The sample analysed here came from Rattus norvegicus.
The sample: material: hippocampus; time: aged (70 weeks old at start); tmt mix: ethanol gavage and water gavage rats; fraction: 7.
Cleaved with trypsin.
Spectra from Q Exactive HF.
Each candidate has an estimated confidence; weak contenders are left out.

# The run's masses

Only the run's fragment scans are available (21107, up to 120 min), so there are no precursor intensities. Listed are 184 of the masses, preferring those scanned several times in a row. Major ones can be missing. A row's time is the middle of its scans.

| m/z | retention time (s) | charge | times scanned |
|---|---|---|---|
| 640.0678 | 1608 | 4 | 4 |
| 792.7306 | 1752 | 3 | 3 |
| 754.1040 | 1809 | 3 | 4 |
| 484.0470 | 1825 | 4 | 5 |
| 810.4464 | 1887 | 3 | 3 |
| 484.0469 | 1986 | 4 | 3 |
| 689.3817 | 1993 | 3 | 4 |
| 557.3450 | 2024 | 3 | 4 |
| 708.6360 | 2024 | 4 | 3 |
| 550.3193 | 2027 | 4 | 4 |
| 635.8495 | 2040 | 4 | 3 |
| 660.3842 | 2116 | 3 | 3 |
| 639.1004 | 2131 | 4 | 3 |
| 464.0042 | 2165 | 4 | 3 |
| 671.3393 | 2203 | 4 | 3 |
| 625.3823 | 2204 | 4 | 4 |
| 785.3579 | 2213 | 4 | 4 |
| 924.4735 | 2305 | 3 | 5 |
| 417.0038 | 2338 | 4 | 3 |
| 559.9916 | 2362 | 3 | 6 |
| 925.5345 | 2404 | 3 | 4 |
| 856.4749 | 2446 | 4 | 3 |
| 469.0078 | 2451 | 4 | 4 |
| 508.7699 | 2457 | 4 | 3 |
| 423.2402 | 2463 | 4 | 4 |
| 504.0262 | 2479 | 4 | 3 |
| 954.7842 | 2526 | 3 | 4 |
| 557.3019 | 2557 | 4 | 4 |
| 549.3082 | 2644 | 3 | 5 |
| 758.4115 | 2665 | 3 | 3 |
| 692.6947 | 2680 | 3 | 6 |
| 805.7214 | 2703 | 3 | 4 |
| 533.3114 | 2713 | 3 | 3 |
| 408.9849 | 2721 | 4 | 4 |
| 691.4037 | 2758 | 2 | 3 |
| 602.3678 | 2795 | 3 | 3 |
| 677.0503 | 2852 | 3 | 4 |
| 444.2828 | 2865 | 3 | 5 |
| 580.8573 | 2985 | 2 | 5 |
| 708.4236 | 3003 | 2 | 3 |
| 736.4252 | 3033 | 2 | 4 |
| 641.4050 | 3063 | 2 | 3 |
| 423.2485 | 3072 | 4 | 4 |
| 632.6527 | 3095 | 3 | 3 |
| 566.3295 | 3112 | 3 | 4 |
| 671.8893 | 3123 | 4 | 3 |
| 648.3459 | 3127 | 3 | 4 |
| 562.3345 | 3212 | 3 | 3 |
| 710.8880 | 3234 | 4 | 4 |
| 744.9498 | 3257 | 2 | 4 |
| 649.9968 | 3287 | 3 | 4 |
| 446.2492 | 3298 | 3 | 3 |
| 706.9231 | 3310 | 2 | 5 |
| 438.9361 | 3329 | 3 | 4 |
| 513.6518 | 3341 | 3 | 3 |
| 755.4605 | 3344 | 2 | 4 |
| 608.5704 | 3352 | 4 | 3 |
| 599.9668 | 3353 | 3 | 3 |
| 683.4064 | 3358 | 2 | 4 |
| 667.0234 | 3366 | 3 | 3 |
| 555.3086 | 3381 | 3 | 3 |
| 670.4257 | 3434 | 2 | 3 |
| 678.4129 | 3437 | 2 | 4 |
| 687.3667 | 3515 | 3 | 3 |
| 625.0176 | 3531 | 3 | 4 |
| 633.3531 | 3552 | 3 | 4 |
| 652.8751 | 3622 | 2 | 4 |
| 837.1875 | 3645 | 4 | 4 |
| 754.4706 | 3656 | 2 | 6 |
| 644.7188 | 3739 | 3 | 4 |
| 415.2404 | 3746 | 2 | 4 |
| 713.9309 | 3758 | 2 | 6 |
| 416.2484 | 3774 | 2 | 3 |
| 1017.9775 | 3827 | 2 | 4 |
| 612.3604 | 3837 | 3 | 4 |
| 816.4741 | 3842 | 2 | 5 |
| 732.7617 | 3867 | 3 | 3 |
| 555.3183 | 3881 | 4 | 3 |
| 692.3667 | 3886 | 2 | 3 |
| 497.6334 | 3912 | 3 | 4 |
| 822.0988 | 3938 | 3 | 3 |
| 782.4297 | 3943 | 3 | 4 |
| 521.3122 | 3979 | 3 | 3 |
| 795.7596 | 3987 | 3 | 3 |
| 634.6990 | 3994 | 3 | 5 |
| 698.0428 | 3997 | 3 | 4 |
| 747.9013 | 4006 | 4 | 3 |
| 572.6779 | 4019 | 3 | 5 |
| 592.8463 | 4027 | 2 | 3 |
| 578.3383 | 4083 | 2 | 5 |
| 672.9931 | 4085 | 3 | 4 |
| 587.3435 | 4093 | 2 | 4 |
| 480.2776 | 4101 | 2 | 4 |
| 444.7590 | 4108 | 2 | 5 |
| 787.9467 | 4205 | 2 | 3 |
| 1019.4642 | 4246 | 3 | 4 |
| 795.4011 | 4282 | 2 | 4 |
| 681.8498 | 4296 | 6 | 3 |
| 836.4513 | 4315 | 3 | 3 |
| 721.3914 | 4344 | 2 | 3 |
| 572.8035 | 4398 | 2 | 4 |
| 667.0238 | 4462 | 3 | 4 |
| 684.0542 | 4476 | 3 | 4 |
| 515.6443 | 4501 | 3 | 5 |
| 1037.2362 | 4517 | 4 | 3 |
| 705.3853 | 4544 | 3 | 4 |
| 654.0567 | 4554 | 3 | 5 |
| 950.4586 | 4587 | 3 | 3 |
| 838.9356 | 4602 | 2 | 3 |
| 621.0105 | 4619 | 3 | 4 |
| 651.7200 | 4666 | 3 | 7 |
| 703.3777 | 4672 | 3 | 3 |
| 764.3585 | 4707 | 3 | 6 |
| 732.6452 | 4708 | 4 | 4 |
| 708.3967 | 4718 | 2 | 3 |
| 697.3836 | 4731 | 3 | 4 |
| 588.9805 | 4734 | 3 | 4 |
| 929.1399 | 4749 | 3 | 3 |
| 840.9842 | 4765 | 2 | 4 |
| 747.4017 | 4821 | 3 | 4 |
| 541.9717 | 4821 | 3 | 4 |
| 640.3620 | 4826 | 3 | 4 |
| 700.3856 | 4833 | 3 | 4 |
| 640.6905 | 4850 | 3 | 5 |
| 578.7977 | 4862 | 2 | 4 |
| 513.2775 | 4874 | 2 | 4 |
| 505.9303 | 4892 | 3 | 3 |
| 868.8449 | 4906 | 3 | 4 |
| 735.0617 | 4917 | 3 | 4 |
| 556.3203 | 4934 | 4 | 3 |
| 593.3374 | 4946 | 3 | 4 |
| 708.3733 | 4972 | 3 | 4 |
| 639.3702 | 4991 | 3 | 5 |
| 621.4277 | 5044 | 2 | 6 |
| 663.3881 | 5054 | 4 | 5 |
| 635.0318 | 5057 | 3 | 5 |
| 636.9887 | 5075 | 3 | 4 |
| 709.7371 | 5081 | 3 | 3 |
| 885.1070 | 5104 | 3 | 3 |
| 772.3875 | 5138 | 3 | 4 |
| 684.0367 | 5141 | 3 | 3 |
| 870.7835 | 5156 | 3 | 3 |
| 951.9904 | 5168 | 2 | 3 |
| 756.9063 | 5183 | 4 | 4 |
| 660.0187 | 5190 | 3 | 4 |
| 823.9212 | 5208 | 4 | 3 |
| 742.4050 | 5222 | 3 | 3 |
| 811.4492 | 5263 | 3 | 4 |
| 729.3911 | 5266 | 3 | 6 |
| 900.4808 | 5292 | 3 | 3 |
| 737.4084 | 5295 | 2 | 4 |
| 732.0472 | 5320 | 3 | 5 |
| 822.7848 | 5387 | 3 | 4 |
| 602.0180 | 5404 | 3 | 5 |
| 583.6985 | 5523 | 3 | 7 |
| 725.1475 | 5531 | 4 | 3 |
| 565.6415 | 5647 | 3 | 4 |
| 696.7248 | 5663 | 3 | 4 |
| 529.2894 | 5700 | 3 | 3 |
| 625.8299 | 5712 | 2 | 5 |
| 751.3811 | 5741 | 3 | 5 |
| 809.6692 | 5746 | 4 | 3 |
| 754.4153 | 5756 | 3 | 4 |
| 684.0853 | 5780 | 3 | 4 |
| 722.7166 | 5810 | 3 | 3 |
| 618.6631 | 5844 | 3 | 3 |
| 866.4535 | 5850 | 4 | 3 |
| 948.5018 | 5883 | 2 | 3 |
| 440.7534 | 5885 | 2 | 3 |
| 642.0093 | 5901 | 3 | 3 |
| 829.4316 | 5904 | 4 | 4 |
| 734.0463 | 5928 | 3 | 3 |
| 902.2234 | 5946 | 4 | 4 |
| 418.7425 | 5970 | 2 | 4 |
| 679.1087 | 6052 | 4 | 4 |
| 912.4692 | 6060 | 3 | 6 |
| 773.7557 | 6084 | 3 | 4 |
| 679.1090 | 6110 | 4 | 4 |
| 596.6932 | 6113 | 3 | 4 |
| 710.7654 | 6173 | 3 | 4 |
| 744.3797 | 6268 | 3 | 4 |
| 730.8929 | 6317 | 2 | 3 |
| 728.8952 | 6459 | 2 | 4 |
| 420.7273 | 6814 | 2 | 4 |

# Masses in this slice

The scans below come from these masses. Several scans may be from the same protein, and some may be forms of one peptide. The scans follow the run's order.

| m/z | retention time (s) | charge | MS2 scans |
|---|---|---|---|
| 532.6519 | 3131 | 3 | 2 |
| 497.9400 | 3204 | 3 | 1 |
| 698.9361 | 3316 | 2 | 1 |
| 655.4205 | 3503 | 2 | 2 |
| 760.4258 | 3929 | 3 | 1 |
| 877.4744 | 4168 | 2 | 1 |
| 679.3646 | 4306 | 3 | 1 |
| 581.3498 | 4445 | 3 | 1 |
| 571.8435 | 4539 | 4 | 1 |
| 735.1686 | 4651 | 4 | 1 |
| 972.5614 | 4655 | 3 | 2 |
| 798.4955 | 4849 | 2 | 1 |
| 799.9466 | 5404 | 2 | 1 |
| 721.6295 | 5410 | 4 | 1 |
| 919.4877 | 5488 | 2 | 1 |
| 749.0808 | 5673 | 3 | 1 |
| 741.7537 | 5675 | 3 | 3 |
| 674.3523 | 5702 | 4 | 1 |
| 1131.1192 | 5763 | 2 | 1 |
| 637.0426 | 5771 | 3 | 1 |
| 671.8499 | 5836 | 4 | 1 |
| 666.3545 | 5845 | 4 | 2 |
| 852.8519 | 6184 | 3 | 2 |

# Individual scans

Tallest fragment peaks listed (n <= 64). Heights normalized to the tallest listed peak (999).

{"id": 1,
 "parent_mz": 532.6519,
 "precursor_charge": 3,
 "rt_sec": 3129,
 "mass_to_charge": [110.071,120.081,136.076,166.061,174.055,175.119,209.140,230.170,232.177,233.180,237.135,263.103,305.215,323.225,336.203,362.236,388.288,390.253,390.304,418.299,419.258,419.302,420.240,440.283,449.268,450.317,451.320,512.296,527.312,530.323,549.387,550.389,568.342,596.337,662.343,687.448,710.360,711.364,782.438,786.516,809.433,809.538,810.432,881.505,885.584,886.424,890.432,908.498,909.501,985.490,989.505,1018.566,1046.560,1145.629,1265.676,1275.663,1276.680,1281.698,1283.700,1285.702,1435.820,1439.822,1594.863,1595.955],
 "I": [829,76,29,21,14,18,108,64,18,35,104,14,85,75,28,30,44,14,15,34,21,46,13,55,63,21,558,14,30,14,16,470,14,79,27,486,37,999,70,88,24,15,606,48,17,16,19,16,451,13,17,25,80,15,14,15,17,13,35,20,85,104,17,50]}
Peptide candidates:
1) [TMTpro]-GSFDVVHVK[TMTpro] - 99%
Fragment ions:
451.320	y1+
550.389	y2+
687.448	y3+
786.516	y4+
885.584	y5+
362.236	b1+
449.268	b2+
596.337	b3+
711.364	b4+
810.432	b5+
909.501	b6+
1046.560	b7+
1145.629	b8+
568.342	a3+
782.438	a5+
881.505	a6+
1018.566	a7+
209.140	int VH-CO
237.135	int VH
263.103	int FD
336.203	int VVH
110.071	imm. H
120.081	imm. F
305.215	tag ion

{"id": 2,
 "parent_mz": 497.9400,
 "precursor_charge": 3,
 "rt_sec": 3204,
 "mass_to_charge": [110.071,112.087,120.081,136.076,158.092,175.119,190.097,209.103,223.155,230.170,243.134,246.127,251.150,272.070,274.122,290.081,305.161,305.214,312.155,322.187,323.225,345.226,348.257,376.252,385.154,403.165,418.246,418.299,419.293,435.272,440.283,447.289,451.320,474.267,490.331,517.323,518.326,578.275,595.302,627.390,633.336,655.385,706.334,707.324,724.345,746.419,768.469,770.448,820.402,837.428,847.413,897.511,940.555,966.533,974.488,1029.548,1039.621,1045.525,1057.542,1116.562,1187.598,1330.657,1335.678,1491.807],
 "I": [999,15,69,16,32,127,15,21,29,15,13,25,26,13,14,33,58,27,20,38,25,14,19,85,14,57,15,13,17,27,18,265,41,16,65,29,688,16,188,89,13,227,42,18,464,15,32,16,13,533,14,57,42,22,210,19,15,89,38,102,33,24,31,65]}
Peptide candidates:
1) [TMTpro]-AAAHLEC[Carbamidomethyl]IFR - 99%
Fragment ions:
175.119	y1+
322.187	y2+
435.272	y3+
595.302	y4+
724.345	y5+
837.428	y6+
974.488	y7+
1045.525	y8+
1116.562	y9+
376.252	b1+
447.289	b2+
518.326	b3+
655.385	b4+
768.469	b5+
897.511	b6+
1057.542	b7+
158.092	y1-NH3+
305.161	y2-NH3+
418.246	y3-NH3+
578.275	y4-NH3+
706.334	y5-H2O+
707.324	y5-NH3+
820.402	y6-NH3+
348.257	a1+
419.293	a2+
490.331	a3+
627.390	a4+
1029.548	a7+
1491.807	precursor+
209.103	int AH
223.155	int HL-CO
243.134	int LE
246.127	int C[Carbamidomethyl]I-CO
251.150	int HL
272.070	int EC[Carbamidomethyl]-H2O
274.122	int C[Carbamidomethyl]I
290.081	int EC[Carbamidomethyl]
385.154	int LEC[Carbamidomethyl]-H2O
403.165	int LEC[Carbamidomethyl]
110.071	imm. H
112.087	imm. R-NH3
120.081	imm. F
305.214	tag ion

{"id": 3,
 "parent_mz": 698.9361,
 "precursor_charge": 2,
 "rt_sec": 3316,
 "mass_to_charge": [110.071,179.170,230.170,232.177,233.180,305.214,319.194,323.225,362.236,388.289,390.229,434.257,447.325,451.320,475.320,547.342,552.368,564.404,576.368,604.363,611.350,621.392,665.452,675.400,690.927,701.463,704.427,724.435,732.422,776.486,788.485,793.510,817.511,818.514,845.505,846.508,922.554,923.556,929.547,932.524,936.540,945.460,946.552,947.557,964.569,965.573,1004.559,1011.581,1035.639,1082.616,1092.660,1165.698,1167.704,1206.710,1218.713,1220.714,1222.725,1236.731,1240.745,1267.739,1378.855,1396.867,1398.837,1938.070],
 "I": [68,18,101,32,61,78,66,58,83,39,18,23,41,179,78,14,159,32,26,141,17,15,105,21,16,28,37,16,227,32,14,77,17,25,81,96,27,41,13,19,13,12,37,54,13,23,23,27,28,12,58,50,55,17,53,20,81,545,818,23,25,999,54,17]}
Peptide candidates:
1) [TMTpro]-GLEQLTK[TMTpro] - 99%
Fragment ions:
451.320	y1+
552.368	y2+
665.452	y3+
793.510	y4+
922.554	y5+
1035.639	y6+
362.236	b1+
475.320	b2+
604.363	b3+
732.422	b4+
845.505	b5+
946.552	b6+
776.486	y4-NH3+
447.325	a2+
576.368	a3+
704.427	a4+
817.511	a5+
1396.867	precursor+
305.214	tag ion

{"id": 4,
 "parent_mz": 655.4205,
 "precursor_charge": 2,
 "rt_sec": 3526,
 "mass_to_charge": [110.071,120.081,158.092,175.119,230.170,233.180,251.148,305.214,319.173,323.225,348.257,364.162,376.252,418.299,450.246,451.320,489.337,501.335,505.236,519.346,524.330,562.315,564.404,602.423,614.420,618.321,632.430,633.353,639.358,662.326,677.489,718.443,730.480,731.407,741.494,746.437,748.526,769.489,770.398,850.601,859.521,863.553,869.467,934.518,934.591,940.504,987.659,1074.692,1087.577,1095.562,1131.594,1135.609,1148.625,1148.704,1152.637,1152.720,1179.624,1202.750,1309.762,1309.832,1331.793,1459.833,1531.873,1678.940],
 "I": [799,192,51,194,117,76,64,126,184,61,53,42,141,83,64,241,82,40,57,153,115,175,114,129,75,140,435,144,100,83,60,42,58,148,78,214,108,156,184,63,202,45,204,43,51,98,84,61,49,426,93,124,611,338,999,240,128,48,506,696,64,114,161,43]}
Peptide candidates:
1) [TMTpro]-AADALLK[TMTpro] - 90%
Fragment ions:
451.320	y1+
564.404	y2+
677.489	y3+
748.526	y4+
863.553	y5+
934.591	y6+
376.252	b1+
562.315	b3+
633.353	b4+
746.437	b5+
859.521	b6+
348.257	a1+
718.443	a5+
1309.832	precursor+
305.214	tag ion

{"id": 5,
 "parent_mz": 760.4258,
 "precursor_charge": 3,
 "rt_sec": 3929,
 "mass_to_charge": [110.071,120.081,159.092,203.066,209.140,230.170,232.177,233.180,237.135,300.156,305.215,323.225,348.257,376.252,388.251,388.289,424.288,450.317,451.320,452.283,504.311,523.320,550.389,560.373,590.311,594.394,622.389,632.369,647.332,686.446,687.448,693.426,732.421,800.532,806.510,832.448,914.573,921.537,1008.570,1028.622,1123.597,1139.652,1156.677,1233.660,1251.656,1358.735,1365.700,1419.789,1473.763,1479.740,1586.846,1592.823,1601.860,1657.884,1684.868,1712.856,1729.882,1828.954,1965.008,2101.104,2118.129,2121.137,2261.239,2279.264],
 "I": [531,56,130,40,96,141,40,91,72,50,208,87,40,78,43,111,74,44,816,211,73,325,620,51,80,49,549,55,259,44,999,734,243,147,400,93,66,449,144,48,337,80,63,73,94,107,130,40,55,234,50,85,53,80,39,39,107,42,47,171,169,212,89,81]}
Peptide candidates:
1) [TMTpro]-FAVALDSDQNNIHVK[TMTpro] - 99%
Fragment ions:
451.320	y1+
550.389	y2+
687.448	y3+
800.532	y4+
914.573	y5+
1028.622	y6+
1156.677	y7+
1358.735	y9+
1473.763	y10+
1586.846	y11+
1657.884	y12+
452.283	b1+
523.320	b2+
622.389	b3+
693.426	b4+
806.510	b5+
921.537	b6+
1008.570	b7+
1123.597	b8+
1251.656	b9+
1365.700	b10+
1479.740	b11+
1592.823	b12+
1729.882	b13+
1828.954	b14+
1139.652	y7-NH3+
1712.856	b13-NH3+
424.288	a1+
594.394	a3+
2279.264	precursor+
203.066	int DS
209.140	int HV-CO
237.135	int HV
300.156	int ALD
110.071	imm. H
120.081	imm. F
305.215	tag ion

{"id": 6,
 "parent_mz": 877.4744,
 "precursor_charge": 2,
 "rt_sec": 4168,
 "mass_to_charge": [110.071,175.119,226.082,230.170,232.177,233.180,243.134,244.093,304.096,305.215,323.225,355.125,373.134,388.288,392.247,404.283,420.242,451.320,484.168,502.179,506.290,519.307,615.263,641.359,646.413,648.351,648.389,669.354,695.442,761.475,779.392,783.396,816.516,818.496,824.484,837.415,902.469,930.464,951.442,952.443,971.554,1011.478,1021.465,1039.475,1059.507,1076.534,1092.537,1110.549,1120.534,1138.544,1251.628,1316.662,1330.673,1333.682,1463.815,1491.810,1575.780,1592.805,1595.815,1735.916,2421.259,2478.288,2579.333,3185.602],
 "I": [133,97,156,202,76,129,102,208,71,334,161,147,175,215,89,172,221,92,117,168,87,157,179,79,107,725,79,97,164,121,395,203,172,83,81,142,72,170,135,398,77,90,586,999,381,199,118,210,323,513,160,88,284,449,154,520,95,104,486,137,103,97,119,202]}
Peptide candidates: no confident match

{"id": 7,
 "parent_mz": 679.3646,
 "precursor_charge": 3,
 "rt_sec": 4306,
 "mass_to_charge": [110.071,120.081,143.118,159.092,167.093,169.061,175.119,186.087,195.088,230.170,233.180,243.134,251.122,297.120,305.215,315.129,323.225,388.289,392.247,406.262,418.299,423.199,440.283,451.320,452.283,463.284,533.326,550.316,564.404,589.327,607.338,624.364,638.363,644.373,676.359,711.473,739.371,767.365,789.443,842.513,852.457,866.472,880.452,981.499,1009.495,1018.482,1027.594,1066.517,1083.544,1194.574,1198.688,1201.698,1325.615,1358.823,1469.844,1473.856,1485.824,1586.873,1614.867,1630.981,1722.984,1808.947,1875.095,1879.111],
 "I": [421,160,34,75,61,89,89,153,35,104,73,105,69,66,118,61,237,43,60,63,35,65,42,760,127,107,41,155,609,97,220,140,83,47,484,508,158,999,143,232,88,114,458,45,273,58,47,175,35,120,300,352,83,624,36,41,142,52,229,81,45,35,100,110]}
Peptide candidates:
1) [TMTpro]-SASGC[Carbamidomethyl]LEGQMFLK[TMTpro] - 99%
Fragment ions:
451.320	y1+
564.404	y2+
711.473	y3+
842.513	y4+
1027.594	y6+
392.247	b1+
463.284	b2+
550.316	b3+
607.338	b4+
767.365	b5+
880.452	b6+
1009.495	b7+
1066.517	b8+
1194.574	b9+
1325.615	b10+
589.327	b4-H2O+
739.371	a5+
852.457	a6+
981.499	a7+
186.087	int GQ
243.134	int LE
297.120	int EGQ-H2O
315.129	int EGQ
120.081	imm. F
305.215	tag ion

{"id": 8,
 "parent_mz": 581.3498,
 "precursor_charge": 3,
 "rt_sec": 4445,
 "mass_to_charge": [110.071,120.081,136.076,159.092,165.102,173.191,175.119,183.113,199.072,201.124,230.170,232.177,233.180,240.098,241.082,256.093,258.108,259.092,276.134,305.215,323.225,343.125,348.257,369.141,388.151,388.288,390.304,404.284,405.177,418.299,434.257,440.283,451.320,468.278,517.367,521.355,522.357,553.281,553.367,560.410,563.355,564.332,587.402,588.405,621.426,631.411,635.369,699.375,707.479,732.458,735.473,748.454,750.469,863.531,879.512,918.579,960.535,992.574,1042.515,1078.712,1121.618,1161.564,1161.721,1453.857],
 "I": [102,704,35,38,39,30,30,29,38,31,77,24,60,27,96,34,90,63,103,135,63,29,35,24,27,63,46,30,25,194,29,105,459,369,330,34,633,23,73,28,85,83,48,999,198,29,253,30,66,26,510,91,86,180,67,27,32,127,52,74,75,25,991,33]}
Peptide candidates:
1) [TMTpro]-LVAFQEEVAK[TMTpro] - 99%
Fragment ions:
451.320	y1+
522.357	y2+
621.426	y3+
750.469	y4+
879.512	y5+
418.299	b1+
517.367	b2+
588.405	b3+
735.473	b4+
863.531	b5+
992.574	b6+
1121.618	b7+
732.458	y4-H2O+
390.304	a1+
560.410	a3+
707.479	a4+
240.098	int QE-H2O
241.082	int EE-H2O
258.108	int QE
259.092	int EE
276.134	int FQ
405.177	int FQE
120.081	imm. F
305.215	tag ion

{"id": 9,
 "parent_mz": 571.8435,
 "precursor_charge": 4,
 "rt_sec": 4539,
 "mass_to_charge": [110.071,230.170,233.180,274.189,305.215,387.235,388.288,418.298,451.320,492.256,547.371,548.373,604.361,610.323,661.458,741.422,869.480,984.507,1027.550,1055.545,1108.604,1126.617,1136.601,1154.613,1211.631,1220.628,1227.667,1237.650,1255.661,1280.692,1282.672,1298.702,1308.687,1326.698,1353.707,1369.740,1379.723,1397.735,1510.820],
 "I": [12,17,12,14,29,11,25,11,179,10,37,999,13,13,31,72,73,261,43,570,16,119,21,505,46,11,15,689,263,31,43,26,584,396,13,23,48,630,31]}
Peptide candidates:
1) [TMTpro]-IEGHQDAVTAALLIPK[TMTpro] - 99%
Fragment ions:
451.320	y1+
548.373	y2+
661.458	y3+
418.298	b1+
604.361	b3+
741.422	b4+
869.480	b5+
984.507	b6+
1055.545	b7+
1154.613	b8+
1255.661	b9+
1326.698	b10+
1397.735	b11+
1510.820	b12+
1136.601	b8-H2O+
1237.650	b9-H2O+
1308.687	b10-H2O+
1379.723	b11-H2O+
1027.550	a7+
1126.617	a8+
1227.667	a9+
1298.702	a10+
1369.740	a11+
110.071	imm. H
305.215	tag ion

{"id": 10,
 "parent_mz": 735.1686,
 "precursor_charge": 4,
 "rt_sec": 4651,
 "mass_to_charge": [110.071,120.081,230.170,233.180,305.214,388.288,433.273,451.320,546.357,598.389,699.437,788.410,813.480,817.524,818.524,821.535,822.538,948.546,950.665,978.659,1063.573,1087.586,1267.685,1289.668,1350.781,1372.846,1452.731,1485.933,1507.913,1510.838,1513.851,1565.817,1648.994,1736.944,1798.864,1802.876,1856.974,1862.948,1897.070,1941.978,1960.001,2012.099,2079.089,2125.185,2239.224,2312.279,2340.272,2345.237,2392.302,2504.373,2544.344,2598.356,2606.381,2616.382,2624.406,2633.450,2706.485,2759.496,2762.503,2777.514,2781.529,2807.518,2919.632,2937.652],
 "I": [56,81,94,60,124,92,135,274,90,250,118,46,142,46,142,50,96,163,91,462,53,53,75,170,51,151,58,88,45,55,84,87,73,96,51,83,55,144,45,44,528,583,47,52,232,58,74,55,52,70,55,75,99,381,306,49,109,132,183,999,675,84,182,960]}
Peptide candidates:
1) [TMTpro]-QLK[TMTpro]PPAELYPEDINTFK[TMTpro], carrying a sodium ion in place of a proton (+21.982 Da) at an undetermined site - 90%
Fragment ions:
451.320	y1+
598.389	y2+
699.437	y3+
813.480	y4+
1063.573	y6+
1289.668	y8+
1452.731	y9+
1565.817	y10+
1862.948	y13+
1960.001	y14+
2392.302	y15+
433.273	b1+
546.357	b2+
978.659	b3+
1372.846	b7+
1485.933	b8+
1648.994	b9+
2012.099	b12+
2125.185	b13+
2239.224	b14+
2340.272	b15+
1941.978	y14-H2O+
950.665	a3+
2312.279	a15+
2937.652	precursor+
120.081	imm. F
305.214	tag ion

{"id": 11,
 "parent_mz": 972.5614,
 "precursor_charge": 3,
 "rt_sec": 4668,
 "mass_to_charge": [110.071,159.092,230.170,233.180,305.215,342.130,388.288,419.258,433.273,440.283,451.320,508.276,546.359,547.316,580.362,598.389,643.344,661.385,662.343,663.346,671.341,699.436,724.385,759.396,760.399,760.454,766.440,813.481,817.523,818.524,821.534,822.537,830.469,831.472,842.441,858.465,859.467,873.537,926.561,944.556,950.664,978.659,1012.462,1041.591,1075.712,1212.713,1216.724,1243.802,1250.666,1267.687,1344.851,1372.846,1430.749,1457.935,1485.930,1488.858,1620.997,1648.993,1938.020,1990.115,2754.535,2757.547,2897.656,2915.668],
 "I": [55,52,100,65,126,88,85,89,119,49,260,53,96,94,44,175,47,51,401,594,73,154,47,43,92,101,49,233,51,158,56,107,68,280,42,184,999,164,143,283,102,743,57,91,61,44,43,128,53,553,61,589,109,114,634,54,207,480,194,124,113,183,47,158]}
Compared with scan 10, this peptide measures about 21.98 Da lighter. Shared peaks include scan 10's b3+, b7+, b8+, b9+, y1+, y2+, y3+ and y4+. Moved by the same mass: scan 10's b12+ to 1990.115, y6+ to 1041.591, y8+ to 1267.687, y9+ to 1430.749, y14+ to 1938.020.
Peptide candidates:
1) [TMTpro]-QLK[TMTpro]PPAELYPEDINTFK[TMTpro] - 99%
Fragment ions:
451.320	y1+
598.389	y2+
699.436	y3+
813.481	y4+
926.561	y5+
1041.591	y6+
1267.687	y8+
1430.749	y9+
1938.020	y14+
433.273	b1+
546.359	b2+
978.659	b3+
1075.712	b4+
1243.802	b6+
1372.846	b7+
1485.930	b8+
1648.993	b9+
1990.115	b12+
1250.666	y8-NH3+
950.664	a3+
1344.851	a7+
1457.935	a8+
1620.997	a9+
2915.668	precursor+
342.130	int PED
508.276	int PPAEL
671.341	int PPAELY
305.215	tag ion

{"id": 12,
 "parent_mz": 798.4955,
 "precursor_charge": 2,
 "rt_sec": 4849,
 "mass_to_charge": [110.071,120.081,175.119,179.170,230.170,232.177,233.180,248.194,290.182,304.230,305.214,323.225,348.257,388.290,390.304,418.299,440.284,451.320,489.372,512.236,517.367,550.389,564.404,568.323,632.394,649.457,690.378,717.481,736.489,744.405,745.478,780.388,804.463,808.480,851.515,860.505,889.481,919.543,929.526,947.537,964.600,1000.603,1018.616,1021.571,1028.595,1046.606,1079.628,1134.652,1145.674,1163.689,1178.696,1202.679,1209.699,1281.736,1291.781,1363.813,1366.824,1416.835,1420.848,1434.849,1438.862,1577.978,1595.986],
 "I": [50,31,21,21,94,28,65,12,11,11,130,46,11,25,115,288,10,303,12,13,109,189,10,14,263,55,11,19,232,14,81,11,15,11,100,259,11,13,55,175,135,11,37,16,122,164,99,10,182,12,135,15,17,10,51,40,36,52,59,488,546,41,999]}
Peptide candidates:
1) [TMTpro]-IVDLDSVVK[TMTpro] - 99%
Fragment ions:
451.320	y1+
550.389	y2+
649.457	y3+
736.489	y4+
851.515	y5+
964.600	y6+
1079.628	y7+
1178.696	y8+
418.299	b1+
517.367	b2+
632.394	b3+
745.478	b4+
860.505	b5+
947.537	b6+
1046.606	b7+
1145.674	b8+
929.526	b6-H2O+
1028.595	b7-H2O+
390.304	a1+
489.372	a2+
717.481	a4+
919.543	a6+
1018.616	a7+
1595.986	precursor+
305.214	tag ion

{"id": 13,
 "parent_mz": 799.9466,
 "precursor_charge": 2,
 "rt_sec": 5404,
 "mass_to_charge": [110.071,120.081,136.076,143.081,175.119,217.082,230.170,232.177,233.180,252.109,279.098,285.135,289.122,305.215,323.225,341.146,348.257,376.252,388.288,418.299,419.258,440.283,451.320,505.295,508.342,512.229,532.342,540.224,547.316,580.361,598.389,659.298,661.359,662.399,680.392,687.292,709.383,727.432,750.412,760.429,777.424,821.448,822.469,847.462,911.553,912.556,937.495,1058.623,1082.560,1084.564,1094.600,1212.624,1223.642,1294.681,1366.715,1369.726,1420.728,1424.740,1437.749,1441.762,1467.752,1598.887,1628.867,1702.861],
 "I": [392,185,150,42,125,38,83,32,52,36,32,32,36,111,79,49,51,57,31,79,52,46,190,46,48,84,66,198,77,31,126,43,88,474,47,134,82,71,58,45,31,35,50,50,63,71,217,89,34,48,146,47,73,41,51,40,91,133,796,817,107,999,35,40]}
Peptide candidates:
1) [TMTpro]-AEGFLDFQVLR - 99%
Fragment ions:
175.119	y1+
662.399	y5+
777.424	y6+
1094.600	y9+
1223.642	y10+
376.252	b1+
505.295	b2+
709.383	b4+
822.469	b5+
937.495	b6+
1084.564	b7+
1212.624	b8+
348.257	a1+
1598.887	precursor+
120.081	imm. F
305.215	tag ion

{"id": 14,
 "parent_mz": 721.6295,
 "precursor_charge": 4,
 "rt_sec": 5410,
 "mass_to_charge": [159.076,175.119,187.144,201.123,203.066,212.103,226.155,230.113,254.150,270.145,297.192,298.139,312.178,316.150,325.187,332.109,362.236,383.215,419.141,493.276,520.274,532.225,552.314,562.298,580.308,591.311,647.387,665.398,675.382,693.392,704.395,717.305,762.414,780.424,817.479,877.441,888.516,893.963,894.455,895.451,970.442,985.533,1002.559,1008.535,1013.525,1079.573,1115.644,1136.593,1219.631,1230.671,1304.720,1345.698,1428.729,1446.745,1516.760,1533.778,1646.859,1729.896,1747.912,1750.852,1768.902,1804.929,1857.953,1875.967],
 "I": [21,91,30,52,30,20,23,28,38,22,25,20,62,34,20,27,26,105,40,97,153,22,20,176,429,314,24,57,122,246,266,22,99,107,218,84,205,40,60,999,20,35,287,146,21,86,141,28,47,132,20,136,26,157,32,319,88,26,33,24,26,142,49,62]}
Peptide candidates:
1) [TMTpro]-GMSISDLAGTLSTDDLNALIAHAHR - 99%
Fragment ions:
175.119	y1+
312.178	y2+
383.215	y3+
520.274	y4+
591.311	y5+
704.395	y6+
817.479	y7+
888.516	y8+
1002.559	y9+
1115.644	y10+
1230.671	y11+
1345.698	y12+
1446.745	y13+
1533.778	y14+
1646.859	y15+
1747.912	y16+
1804.929	y17+
1875.967	y18+
362.236	b1+
493.276	b2+
580.308	b3+
693.392	b4+
780.424	b5+
895.451	b6+
1008.535	b7+
1079.573	b8+
1136.593	b9+
985.533	y9-NH3+
1428.729	y13-H2O+
1516.760	y14-NH3+
1729.896	y16-H2O+
893.963	y17-H2O++
894.455	y17-NH3++
1857.953	y18-H2O+
562.298	b3-H2O+
675.382	b4-H2O+
762.414	b5-H2O+
877.441	b6-H2O+
1219.631	b10-H2O+
1750.852	b15-H2O+
552.314	a3+
665.398	a4+
159.076	int GT
201.123	int SI
203.066	int SD
212.103	int AGT-H2O
230.113	int AGT
298.139	int ISD-H2O
316.150	int ISD
332.109	int TDD
419.141	int STDD

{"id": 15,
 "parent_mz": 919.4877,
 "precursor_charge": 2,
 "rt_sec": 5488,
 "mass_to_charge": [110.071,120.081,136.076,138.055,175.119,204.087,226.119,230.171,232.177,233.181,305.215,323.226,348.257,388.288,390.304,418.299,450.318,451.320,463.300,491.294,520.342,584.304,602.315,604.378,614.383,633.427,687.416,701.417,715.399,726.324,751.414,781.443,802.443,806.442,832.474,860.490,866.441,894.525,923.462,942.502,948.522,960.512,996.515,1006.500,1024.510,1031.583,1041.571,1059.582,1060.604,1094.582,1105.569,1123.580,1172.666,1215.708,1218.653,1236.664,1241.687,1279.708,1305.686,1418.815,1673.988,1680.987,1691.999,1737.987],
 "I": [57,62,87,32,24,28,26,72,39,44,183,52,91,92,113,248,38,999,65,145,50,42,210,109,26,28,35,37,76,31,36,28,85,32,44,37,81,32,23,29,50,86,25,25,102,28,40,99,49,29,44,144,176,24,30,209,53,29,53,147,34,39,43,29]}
Peptide candidates:
1) [TMTpro]-WLM[Oxidation]DGTVLC[Trioxidation]K[TMTpro] - 90%
Fragment ions:
451.320	y1+
602.315	y2+
715.399	y3+
491.294	b1+
604.378	b2+
751.414	b3+
866.441	b4+
923.462	b5+
1024.510	b6+
1123.580	b7+
1236.664	b8+
584.304	y2-H2O+
687.416	b3-CH4SO+
802.443	b4-CH4SO+
960.512	b6-CH4SO+
1006.500	b6-H2O+
1059.582	b7-CH4SO+
1105.569	b7-H2O+
1172.666	b8-CH4SO+
1218.653	b8-H2O+
463.300	a1+
996.515	a6+
305.215	tag ion

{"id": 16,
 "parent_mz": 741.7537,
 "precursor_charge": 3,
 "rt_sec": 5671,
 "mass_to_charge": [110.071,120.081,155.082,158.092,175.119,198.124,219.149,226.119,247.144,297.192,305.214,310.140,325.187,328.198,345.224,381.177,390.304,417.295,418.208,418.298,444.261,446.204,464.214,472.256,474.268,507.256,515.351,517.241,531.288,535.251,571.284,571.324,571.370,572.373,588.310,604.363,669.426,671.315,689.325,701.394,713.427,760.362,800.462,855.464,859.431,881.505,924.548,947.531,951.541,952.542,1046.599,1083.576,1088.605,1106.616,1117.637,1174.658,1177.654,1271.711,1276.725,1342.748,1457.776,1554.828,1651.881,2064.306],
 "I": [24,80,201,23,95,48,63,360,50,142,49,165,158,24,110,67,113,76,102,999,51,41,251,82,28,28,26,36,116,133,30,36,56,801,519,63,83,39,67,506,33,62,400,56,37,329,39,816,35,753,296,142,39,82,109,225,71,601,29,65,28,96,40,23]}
Peptide candidates:
1) [TMTpro]-LPGPPDAPGAVFVLGGEGLR - 99%
Fragment ions:
175.119	y1+
345.224	y3+
474.268	y4+
531.288	y5+
588.310	y6+
701.394	y7+
800.462	y8+
947.531	y9+
1046.599	y10+
1117.637	y11+
1174.658	y12+
1271.711	y13+
1342.748	y14+
1457.776	y15+
1554.828	y16+
1651.881	y17+
418.298	b1+
515.351	b2+
572.373	b3+
669.426	b4+
881.505	b6+
952.542	b7+
1106.616	b9+
1177.654	b10+
1276.725	b11+
158.092	y1-NH3+
328.198	y3-NH3+
571.284	y6-NH3+
1088.605	b9-H2O+
390.304	a1+
924.548	a7+
155.082	int PG
219.149	int VF-CO
226.119	int APG
247.144	int VF
310.140	int PPD
325.187	int PGAV
381.177	int PPDA
464.214	int PGPPD
472.256	int PGAVF
535.251	int PGPPDA
571.324	int PGAVFV
120.081	imm. F
305.214	tag ion

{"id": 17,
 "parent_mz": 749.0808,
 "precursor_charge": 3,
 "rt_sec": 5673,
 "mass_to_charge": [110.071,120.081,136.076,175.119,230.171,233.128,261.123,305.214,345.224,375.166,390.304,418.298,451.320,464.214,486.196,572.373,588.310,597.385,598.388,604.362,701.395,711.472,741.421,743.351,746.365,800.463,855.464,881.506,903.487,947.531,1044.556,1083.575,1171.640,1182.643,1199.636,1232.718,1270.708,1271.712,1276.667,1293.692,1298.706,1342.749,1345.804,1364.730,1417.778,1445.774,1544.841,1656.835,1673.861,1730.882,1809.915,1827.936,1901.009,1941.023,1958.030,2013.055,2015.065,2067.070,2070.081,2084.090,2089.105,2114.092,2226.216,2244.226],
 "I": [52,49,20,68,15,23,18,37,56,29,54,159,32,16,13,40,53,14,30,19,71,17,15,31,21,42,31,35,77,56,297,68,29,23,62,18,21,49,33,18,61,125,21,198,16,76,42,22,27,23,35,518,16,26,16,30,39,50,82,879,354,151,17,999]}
Compared with scan 16, this peptide measures about 21.98 Da heavier. Shared peaks include that scan's y1+, y3+, y6+, y7+, y8+, y9+, y13+ and y14+. Moved by the same mass: scan 16's b6+ to 903.487, b10+ to 1199.636, b11+ to 1298.706, y17+ to 1673.861.
Peptide candidates:
1) [TMTpro]-LPGPPDAPGAVFVLGGEGLR with a sodium ion in place of a proton (+21.982 Da); the site is not settled - 90%
Fragment ions:
175.119	y1+
345.224	y3+
588.310	y6+
701.395	y7+
800.463	y8+
947.531	y9+
1271.712	y13+
1342.749	y14+
1673.861	y17+
1730.882	y18+
1827.936	y19+
418.298	b1+
572.373	b3+
903.487	b6+
1199.636	b10+
1298.706	b11+
1445.774	b12+
1544.841	b13+
1901.009	b17+
1958.030	b18+
1656.835	y17-NH3+
1809.915	y19-H2O+
390.304	a1+
1171.640	a10+
1270.708	a11+
1417.778	a12+
486.196	int PGPPD[Cation:Na]
120.081	imm. F
305.214	tag ion

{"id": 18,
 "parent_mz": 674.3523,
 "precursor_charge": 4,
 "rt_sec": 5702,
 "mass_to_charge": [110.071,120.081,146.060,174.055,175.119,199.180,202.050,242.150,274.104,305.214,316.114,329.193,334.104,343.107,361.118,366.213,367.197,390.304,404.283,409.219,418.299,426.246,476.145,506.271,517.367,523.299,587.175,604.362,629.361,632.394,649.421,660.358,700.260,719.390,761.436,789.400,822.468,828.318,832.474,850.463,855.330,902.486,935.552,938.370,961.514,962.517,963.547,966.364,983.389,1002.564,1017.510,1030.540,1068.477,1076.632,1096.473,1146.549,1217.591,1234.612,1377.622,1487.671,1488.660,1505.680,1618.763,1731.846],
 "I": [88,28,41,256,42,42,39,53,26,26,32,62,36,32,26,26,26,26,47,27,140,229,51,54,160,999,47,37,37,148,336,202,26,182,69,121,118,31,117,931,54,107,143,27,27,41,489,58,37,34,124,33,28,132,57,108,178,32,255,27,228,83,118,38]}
Peptide candidates:
1) [TMTpro]-LVDW[Dioxidation]IILQC[Carbamidomethyl]AEDIEHPPPGR - 90%
Fragment ions:
175.119	y1+
329.193	y3+
426.246	y4+
523.299	y5+
660.358	y6+
789.400	y7+
902.486	y8+
1017.510	y9+
1146.549	y10+
1217.591	y11+
1377.622	y12+
1505.680	y13+
1618.763	y14+
1731.846	y15+
418.299	b1+
517.367	b2+
632.394	b3+
850.463	b4+
963.547	b5+
1076.632	b6+
409.219	y4-NH3+
506.271	y5-NH3+
1487.671	y13-H2O+
1488.660	y13-NH3+
390.304	a1+
822.468	a4+
935.552	a5+
242.150	int LQ
316.114	int AED
334.104	int DW[Dioxidation]
343.107	int C[Carbamidomethyl]AE-H2O
361.118	int C[Carbamidomethyl]AE
476.145	int C[Carbamidomethyl]AED
110.071	imm. H
305.214	tag ion

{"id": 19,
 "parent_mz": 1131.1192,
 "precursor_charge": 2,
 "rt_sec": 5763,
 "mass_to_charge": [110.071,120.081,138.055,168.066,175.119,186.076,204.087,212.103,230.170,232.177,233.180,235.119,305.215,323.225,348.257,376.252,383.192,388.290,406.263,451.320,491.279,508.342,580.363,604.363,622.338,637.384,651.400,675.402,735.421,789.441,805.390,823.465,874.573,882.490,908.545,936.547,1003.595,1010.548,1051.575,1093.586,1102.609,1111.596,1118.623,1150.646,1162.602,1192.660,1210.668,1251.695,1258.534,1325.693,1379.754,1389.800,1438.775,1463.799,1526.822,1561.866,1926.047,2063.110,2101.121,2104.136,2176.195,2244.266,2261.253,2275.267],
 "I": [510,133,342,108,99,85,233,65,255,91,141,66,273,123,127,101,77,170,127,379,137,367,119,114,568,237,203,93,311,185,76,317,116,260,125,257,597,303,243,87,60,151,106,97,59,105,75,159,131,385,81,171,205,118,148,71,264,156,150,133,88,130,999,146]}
Peptide candidates:
1) [TMTpro]-TTDIFQTVDLWEGK[TMTpro] - 99%
Fragment ions:
451.320	y1+
508.342	y2+
637.384	y3+
823.465	y4+
936.547	y5+
1051.575	y6+
1150.646	y7+
1251.695	y8+
1379.754	y9+
1526.822	y10+
406.263	b1+
622.338	b3+
735.421	b4+
882.490	b5+
1010.548	b6+
1111.596	b7+
1210.668	b8+
1325.693	b9+
1438.775	b10+
1093.586	b7-H2O+
1192.660	b8-H2O+
120.081	imm. F
305.215	tag ion

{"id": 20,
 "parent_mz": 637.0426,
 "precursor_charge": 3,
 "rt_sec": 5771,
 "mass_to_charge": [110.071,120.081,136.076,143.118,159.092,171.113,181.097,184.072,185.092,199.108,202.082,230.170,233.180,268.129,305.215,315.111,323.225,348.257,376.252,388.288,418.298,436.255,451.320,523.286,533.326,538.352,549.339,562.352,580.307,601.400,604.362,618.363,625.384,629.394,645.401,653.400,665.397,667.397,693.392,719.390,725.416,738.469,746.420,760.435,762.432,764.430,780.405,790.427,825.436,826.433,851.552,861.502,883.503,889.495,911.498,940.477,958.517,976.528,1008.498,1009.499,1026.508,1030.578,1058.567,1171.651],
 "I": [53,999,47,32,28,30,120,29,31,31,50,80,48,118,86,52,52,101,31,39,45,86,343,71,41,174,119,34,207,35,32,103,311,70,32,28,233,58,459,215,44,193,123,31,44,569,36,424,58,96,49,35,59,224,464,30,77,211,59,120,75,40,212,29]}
Peptide candidates:
1) [TMTpro]-MISQFFILSSK[TMTpro] - 99%
Fragment ions:
451.320	y1+
538.352	y2+
625.384	y3+
738.469	y4+
851.552	y5+
436.255	b1+
549.339	b2+
764.430	b4+
911.498	b5+
1058.567	b6+
1171.651	b7+
618.363	b3-H2O+
746.420	b4-H2O+
883.503	a5+
1030.578	a6+
120.081	imm. F
305.215	tag ion

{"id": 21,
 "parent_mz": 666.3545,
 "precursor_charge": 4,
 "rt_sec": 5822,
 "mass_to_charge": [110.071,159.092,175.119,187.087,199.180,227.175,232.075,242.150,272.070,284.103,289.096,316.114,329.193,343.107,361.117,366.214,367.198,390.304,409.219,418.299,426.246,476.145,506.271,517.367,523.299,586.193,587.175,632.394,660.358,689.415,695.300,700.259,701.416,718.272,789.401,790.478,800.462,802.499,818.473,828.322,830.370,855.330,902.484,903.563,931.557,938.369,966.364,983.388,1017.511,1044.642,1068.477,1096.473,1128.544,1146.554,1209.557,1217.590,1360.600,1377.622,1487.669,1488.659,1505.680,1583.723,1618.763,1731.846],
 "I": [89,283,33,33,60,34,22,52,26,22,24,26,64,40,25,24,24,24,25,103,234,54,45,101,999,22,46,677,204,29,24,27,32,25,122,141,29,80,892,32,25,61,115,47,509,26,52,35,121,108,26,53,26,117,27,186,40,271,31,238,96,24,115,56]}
Relative to scan 18, the neutral mass is about 31.99 Da lighter. Recurring here: scan 18's y8+, y9+, y10+, y11+, y12+, y13+, y14+ and y15+. Moved by the same mass: scan 18's b4+ to 818.473, b5+ to 931.557, b6+ to 1044.642.
Peptide candidates:
1) [TMTpro]-LVDWIILQC[Carbamidomethyl]AEDIEHPPPGR - 99%
Fragment ions:
175.119	y1+
329.193	y3+
426.246	y4+
523.299	y5+
660.358	y6+
789.401	y7+
902.484	y8+
1017.511	y9+
1146.554	y10+
1217.590	y11+
1377.622	y12+
1505.680	y13+
1618.763	y14+
1731.846	y15+
418.299	b1+
517.367	b2+
632.394	b3+
818.473	b4+
931.557	b5+
1044.642	b6+
409.219	y4-NH3+
506.271	y5-NH3+
1128.544	y10-H2O+
1360.600	y12-NH3+
1487.669	y13-H2O+
1488.659	y13-NH3+
800.462	b4-H2O+
390.304	a1+
790.478	a4+
903.563	a5+
199.180	int II-CO
227.175	int II
232.075	int C[Carbamidomethyl]A
242.150	int LQ
289.096	int QC[Carbamidomethyl]
316.114	int AED
343.107	int C[Carbamidomethyl]AE-H2O
361.117	int C[Carbamidomethyl]AE
476.145	int C[Carbamidomethyl]AED
110.071	imm. H
159.092	imm. W

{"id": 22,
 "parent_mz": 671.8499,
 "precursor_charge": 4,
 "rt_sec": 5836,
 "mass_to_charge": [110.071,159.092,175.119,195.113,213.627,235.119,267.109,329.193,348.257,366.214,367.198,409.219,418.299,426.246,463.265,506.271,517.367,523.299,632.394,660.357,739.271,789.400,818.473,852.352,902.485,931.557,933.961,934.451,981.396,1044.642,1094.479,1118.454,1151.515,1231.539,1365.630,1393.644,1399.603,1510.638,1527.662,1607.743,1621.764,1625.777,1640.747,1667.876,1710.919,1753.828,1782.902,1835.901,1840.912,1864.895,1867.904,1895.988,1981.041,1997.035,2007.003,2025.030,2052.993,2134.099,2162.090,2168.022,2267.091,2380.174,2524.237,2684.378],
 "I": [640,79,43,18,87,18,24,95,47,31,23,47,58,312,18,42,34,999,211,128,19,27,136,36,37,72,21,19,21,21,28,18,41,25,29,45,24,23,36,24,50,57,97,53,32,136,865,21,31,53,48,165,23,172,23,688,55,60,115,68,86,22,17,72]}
Against scan 21, this peptide measures about 21.98 Da heavier. Recurring here: that scan's b6+, y1+, y3+, y4+, y5+, y6+, y7+ and y8+. Moved by the same mass: that scan's y12+ to 1399.603, y13+ to 1527.662, y14+ to 1640.747, y15+ to 1753.828.
Peptide candidates:
1) [TMTpro]-LVDWIILQC[Carbamidomethyl]AEDIEHPPPGR with a sodium ion in place of a proton (+21.982 Da) (unlocalised) - 90%
Fragment ions:
175.119	y1+
329.193	y3+
426.246	y4+
213.627	y4++
523.299	y5+
660.357	y6+
789.400	y7+
902.485	y8+
1399.603	y12+
1527.662	y13+
1640.747	y14+
1753.828	y15+
933.961	y16++
2052.993	y17+
2168.022	y18+
2267.091	y19+
418.299	b1+
517.367	b2+
632.394	b3+
818.473	b4+
931.557	b5+
1044.642	b6+
1667.876	b11+
1782.902	b12+
1895.988	b13+
2025.030	b14+
2162.090	b15+
409.219	y4-NH3+
506.271	y5-NH3+
1151.515	y10-NH3+
1510.638	y13-NH3+
2007.003	b14-H2O+
1997.035	a14+
2134.099	a15+
2684.378	precursor+
195.113	int PP
235.119	int HP
267.109	int EH
110.071	imm. H
159.092	imm. W

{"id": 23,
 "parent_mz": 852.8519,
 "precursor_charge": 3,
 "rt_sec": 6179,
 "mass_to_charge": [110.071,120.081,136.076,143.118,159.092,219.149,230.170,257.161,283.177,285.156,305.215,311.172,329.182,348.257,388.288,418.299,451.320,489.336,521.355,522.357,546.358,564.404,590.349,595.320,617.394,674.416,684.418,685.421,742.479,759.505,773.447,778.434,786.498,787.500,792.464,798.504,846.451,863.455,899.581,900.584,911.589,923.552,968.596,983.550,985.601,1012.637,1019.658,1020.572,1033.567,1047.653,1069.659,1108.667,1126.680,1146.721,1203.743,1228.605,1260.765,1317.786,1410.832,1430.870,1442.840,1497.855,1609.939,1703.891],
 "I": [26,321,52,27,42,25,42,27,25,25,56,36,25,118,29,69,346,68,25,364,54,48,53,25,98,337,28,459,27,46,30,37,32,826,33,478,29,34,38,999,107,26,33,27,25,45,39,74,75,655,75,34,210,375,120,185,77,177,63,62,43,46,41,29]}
Peptide candidates:
1) [TMTpro]-IAGAGLLFVGGGIGGTILYAK[TMTpro] - 99%
Fragment ions:
451.320	y1+
522.357	y2+
685.421	y3+
798.504	y4+
911.589	y5+
1012.637	y6+
1069.659	y7+
1126.680	y8+
1410.832	y12+
418.299	b1+
489.336	b2+
546.358	b3+
617.394	b4+
674.416	b5+
787.500	b6+
900.584	b7+
1047.653	b8+
1146.721	b9+
1203.743	b10+
1260.765	b11+
1317.786	b12+
1430.870	b13+
1108.667	y8-H2O+
759.505	a6+
1019.658	a8+
285.156	int GGGI
329.182	int IGGT
120.081	imm. F
136.076	imm. Y
305.215	tag ion

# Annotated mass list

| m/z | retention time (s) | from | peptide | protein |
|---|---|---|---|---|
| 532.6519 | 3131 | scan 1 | [TMTpro]-GSFDVVHVK[TMTpro] | Rps4x |
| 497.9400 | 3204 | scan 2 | [TMTpro]-AAAHLEC[Carbamidomethyl]IFR | Magee1 |
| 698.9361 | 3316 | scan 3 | [TMTpro]-GLEQLTK[TMTpro] | Plcb1 |
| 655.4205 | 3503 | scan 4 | [TMTpro]-AADALLK[TMTpro] | Immt (or a close relative) |
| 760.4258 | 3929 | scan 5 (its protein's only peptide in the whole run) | [TMTpro]-FAVALDSDQNNIHVK[TMTpro] | Supt5h (rests on one peptide) |
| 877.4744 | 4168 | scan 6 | unassigned | - |
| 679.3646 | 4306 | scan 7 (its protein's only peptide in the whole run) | [TMTpro]-SASGC[Carbamidomethyl]LEGQMFLK[TMTpro] | Ctsl (rests on one peptide) |
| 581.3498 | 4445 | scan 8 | [TMTpro]-LVAFQEEVAK[TMTpro] | Plcb1 |
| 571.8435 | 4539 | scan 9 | [TMTpro]-IEGHQDAVTAALLIPK[TMTpro] | Wdfy1 |
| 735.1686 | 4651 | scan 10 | [TMTpro]-QLK[TMTpro]PPAELYPEDINTFK[TMTpro] plus a sodium ion in place of a proton (+21.982 Da), site not determined | Immt |
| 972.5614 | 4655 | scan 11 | [TMTpro]-QLK[TMTpro]PPAELYPEDINTFK[TMTpro] | Immt |
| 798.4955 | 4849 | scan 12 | [TMTpro]-IVDLDSVVK[TMTpro] | Immt |
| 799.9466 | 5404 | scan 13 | [TMTpro]-AEGFLDFQVLR | Magee1 |
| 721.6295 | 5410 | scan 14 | [TMTpro]-GMSISDLAGTLSTDDLNALIAHAHR | Immt |
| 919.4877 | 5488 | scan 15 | [TMTpro]-WLM[Oxidation]DGTVLC[Trioxidation]K[TMTpro] | Tagln3 |
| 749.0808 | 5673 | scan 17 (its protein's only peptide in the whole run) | [TMTpro]-LPGPPDAPGAVFVLGGEGLR, carrying a sodium ion in place of a proton (+21.982 Da) at an undetermined site | Pdxp (rests on one peptide) |
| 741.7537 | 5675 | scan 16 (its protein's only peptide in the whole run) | [TMTpro]-LPGPPDAPGAVFVLGGEGLR | Pdxp (rests on one peptide) |
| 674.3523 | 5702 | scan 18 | [TMTpro]-LVDW[Dioxidation]IILQC[Carbamidomethyl]AEDIEHPPPGR | Tagln3 |
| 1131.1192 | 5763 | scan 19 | [TMTpro]-TTDIFQTVDLWEGK[TMTpro] | Tagln3 (or a close relative) |
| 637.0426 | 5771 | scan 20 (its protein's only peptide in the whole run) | [TMTpro]-MISQFFILSSK[TMTpro] | Ap4m1 (rests on one peptide) |
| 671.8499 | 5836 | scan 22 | [TMTpro]-LVDWIILQC[Carbamidomethyl]AEDIEHPPPGR plus a sodium ion in place of a proton (+21.982 Da), site not determined | Tagln3 |
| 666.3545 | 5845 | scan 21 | [TMTpro]-LVDWIILQC[Carbamidomethyl]AEDIEHPPPGR | Tagln3 |
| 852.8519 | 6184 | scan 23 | [TMTpro]-IAGAGLLFVGGGIGGTILYAK[TMTpro] | Immt |

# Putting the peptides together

- Scans 2 and 13: 2 peptides of Melanoma-associated antigen E1 (Magee1, A1A5P9). These scans cover residues 429-439 and 512-521 of its 933 residues.
- Scans 3 and 8: 2 peptides of 1-phosphatidylinositol 4,5-bisphosphate phosphodiesterase beta-1 (Plcb1, P10687). These scans cover residues 119-128 and 575-581 of its 1216 residues.
- Scans 4, 10, 11, 12, 14 and 23: 5 peptides of MICOS complex subunit MIC60 (Immt, A0A8I6A9C1). These scans cover residues 46-66, 275-281, 319-327, 370-394 and 674-690 of its 793 residues. 1 of the peptides could also come from a close relative.
- Scans 15, 18, 19, 21 and 22: 3 peptides of Transgelin-3 (Tagln3, P37805). These scans cover residues 30-49, 55-64 and 107-120 of its 199 residues. 1 of the peptides could also come from a close relative.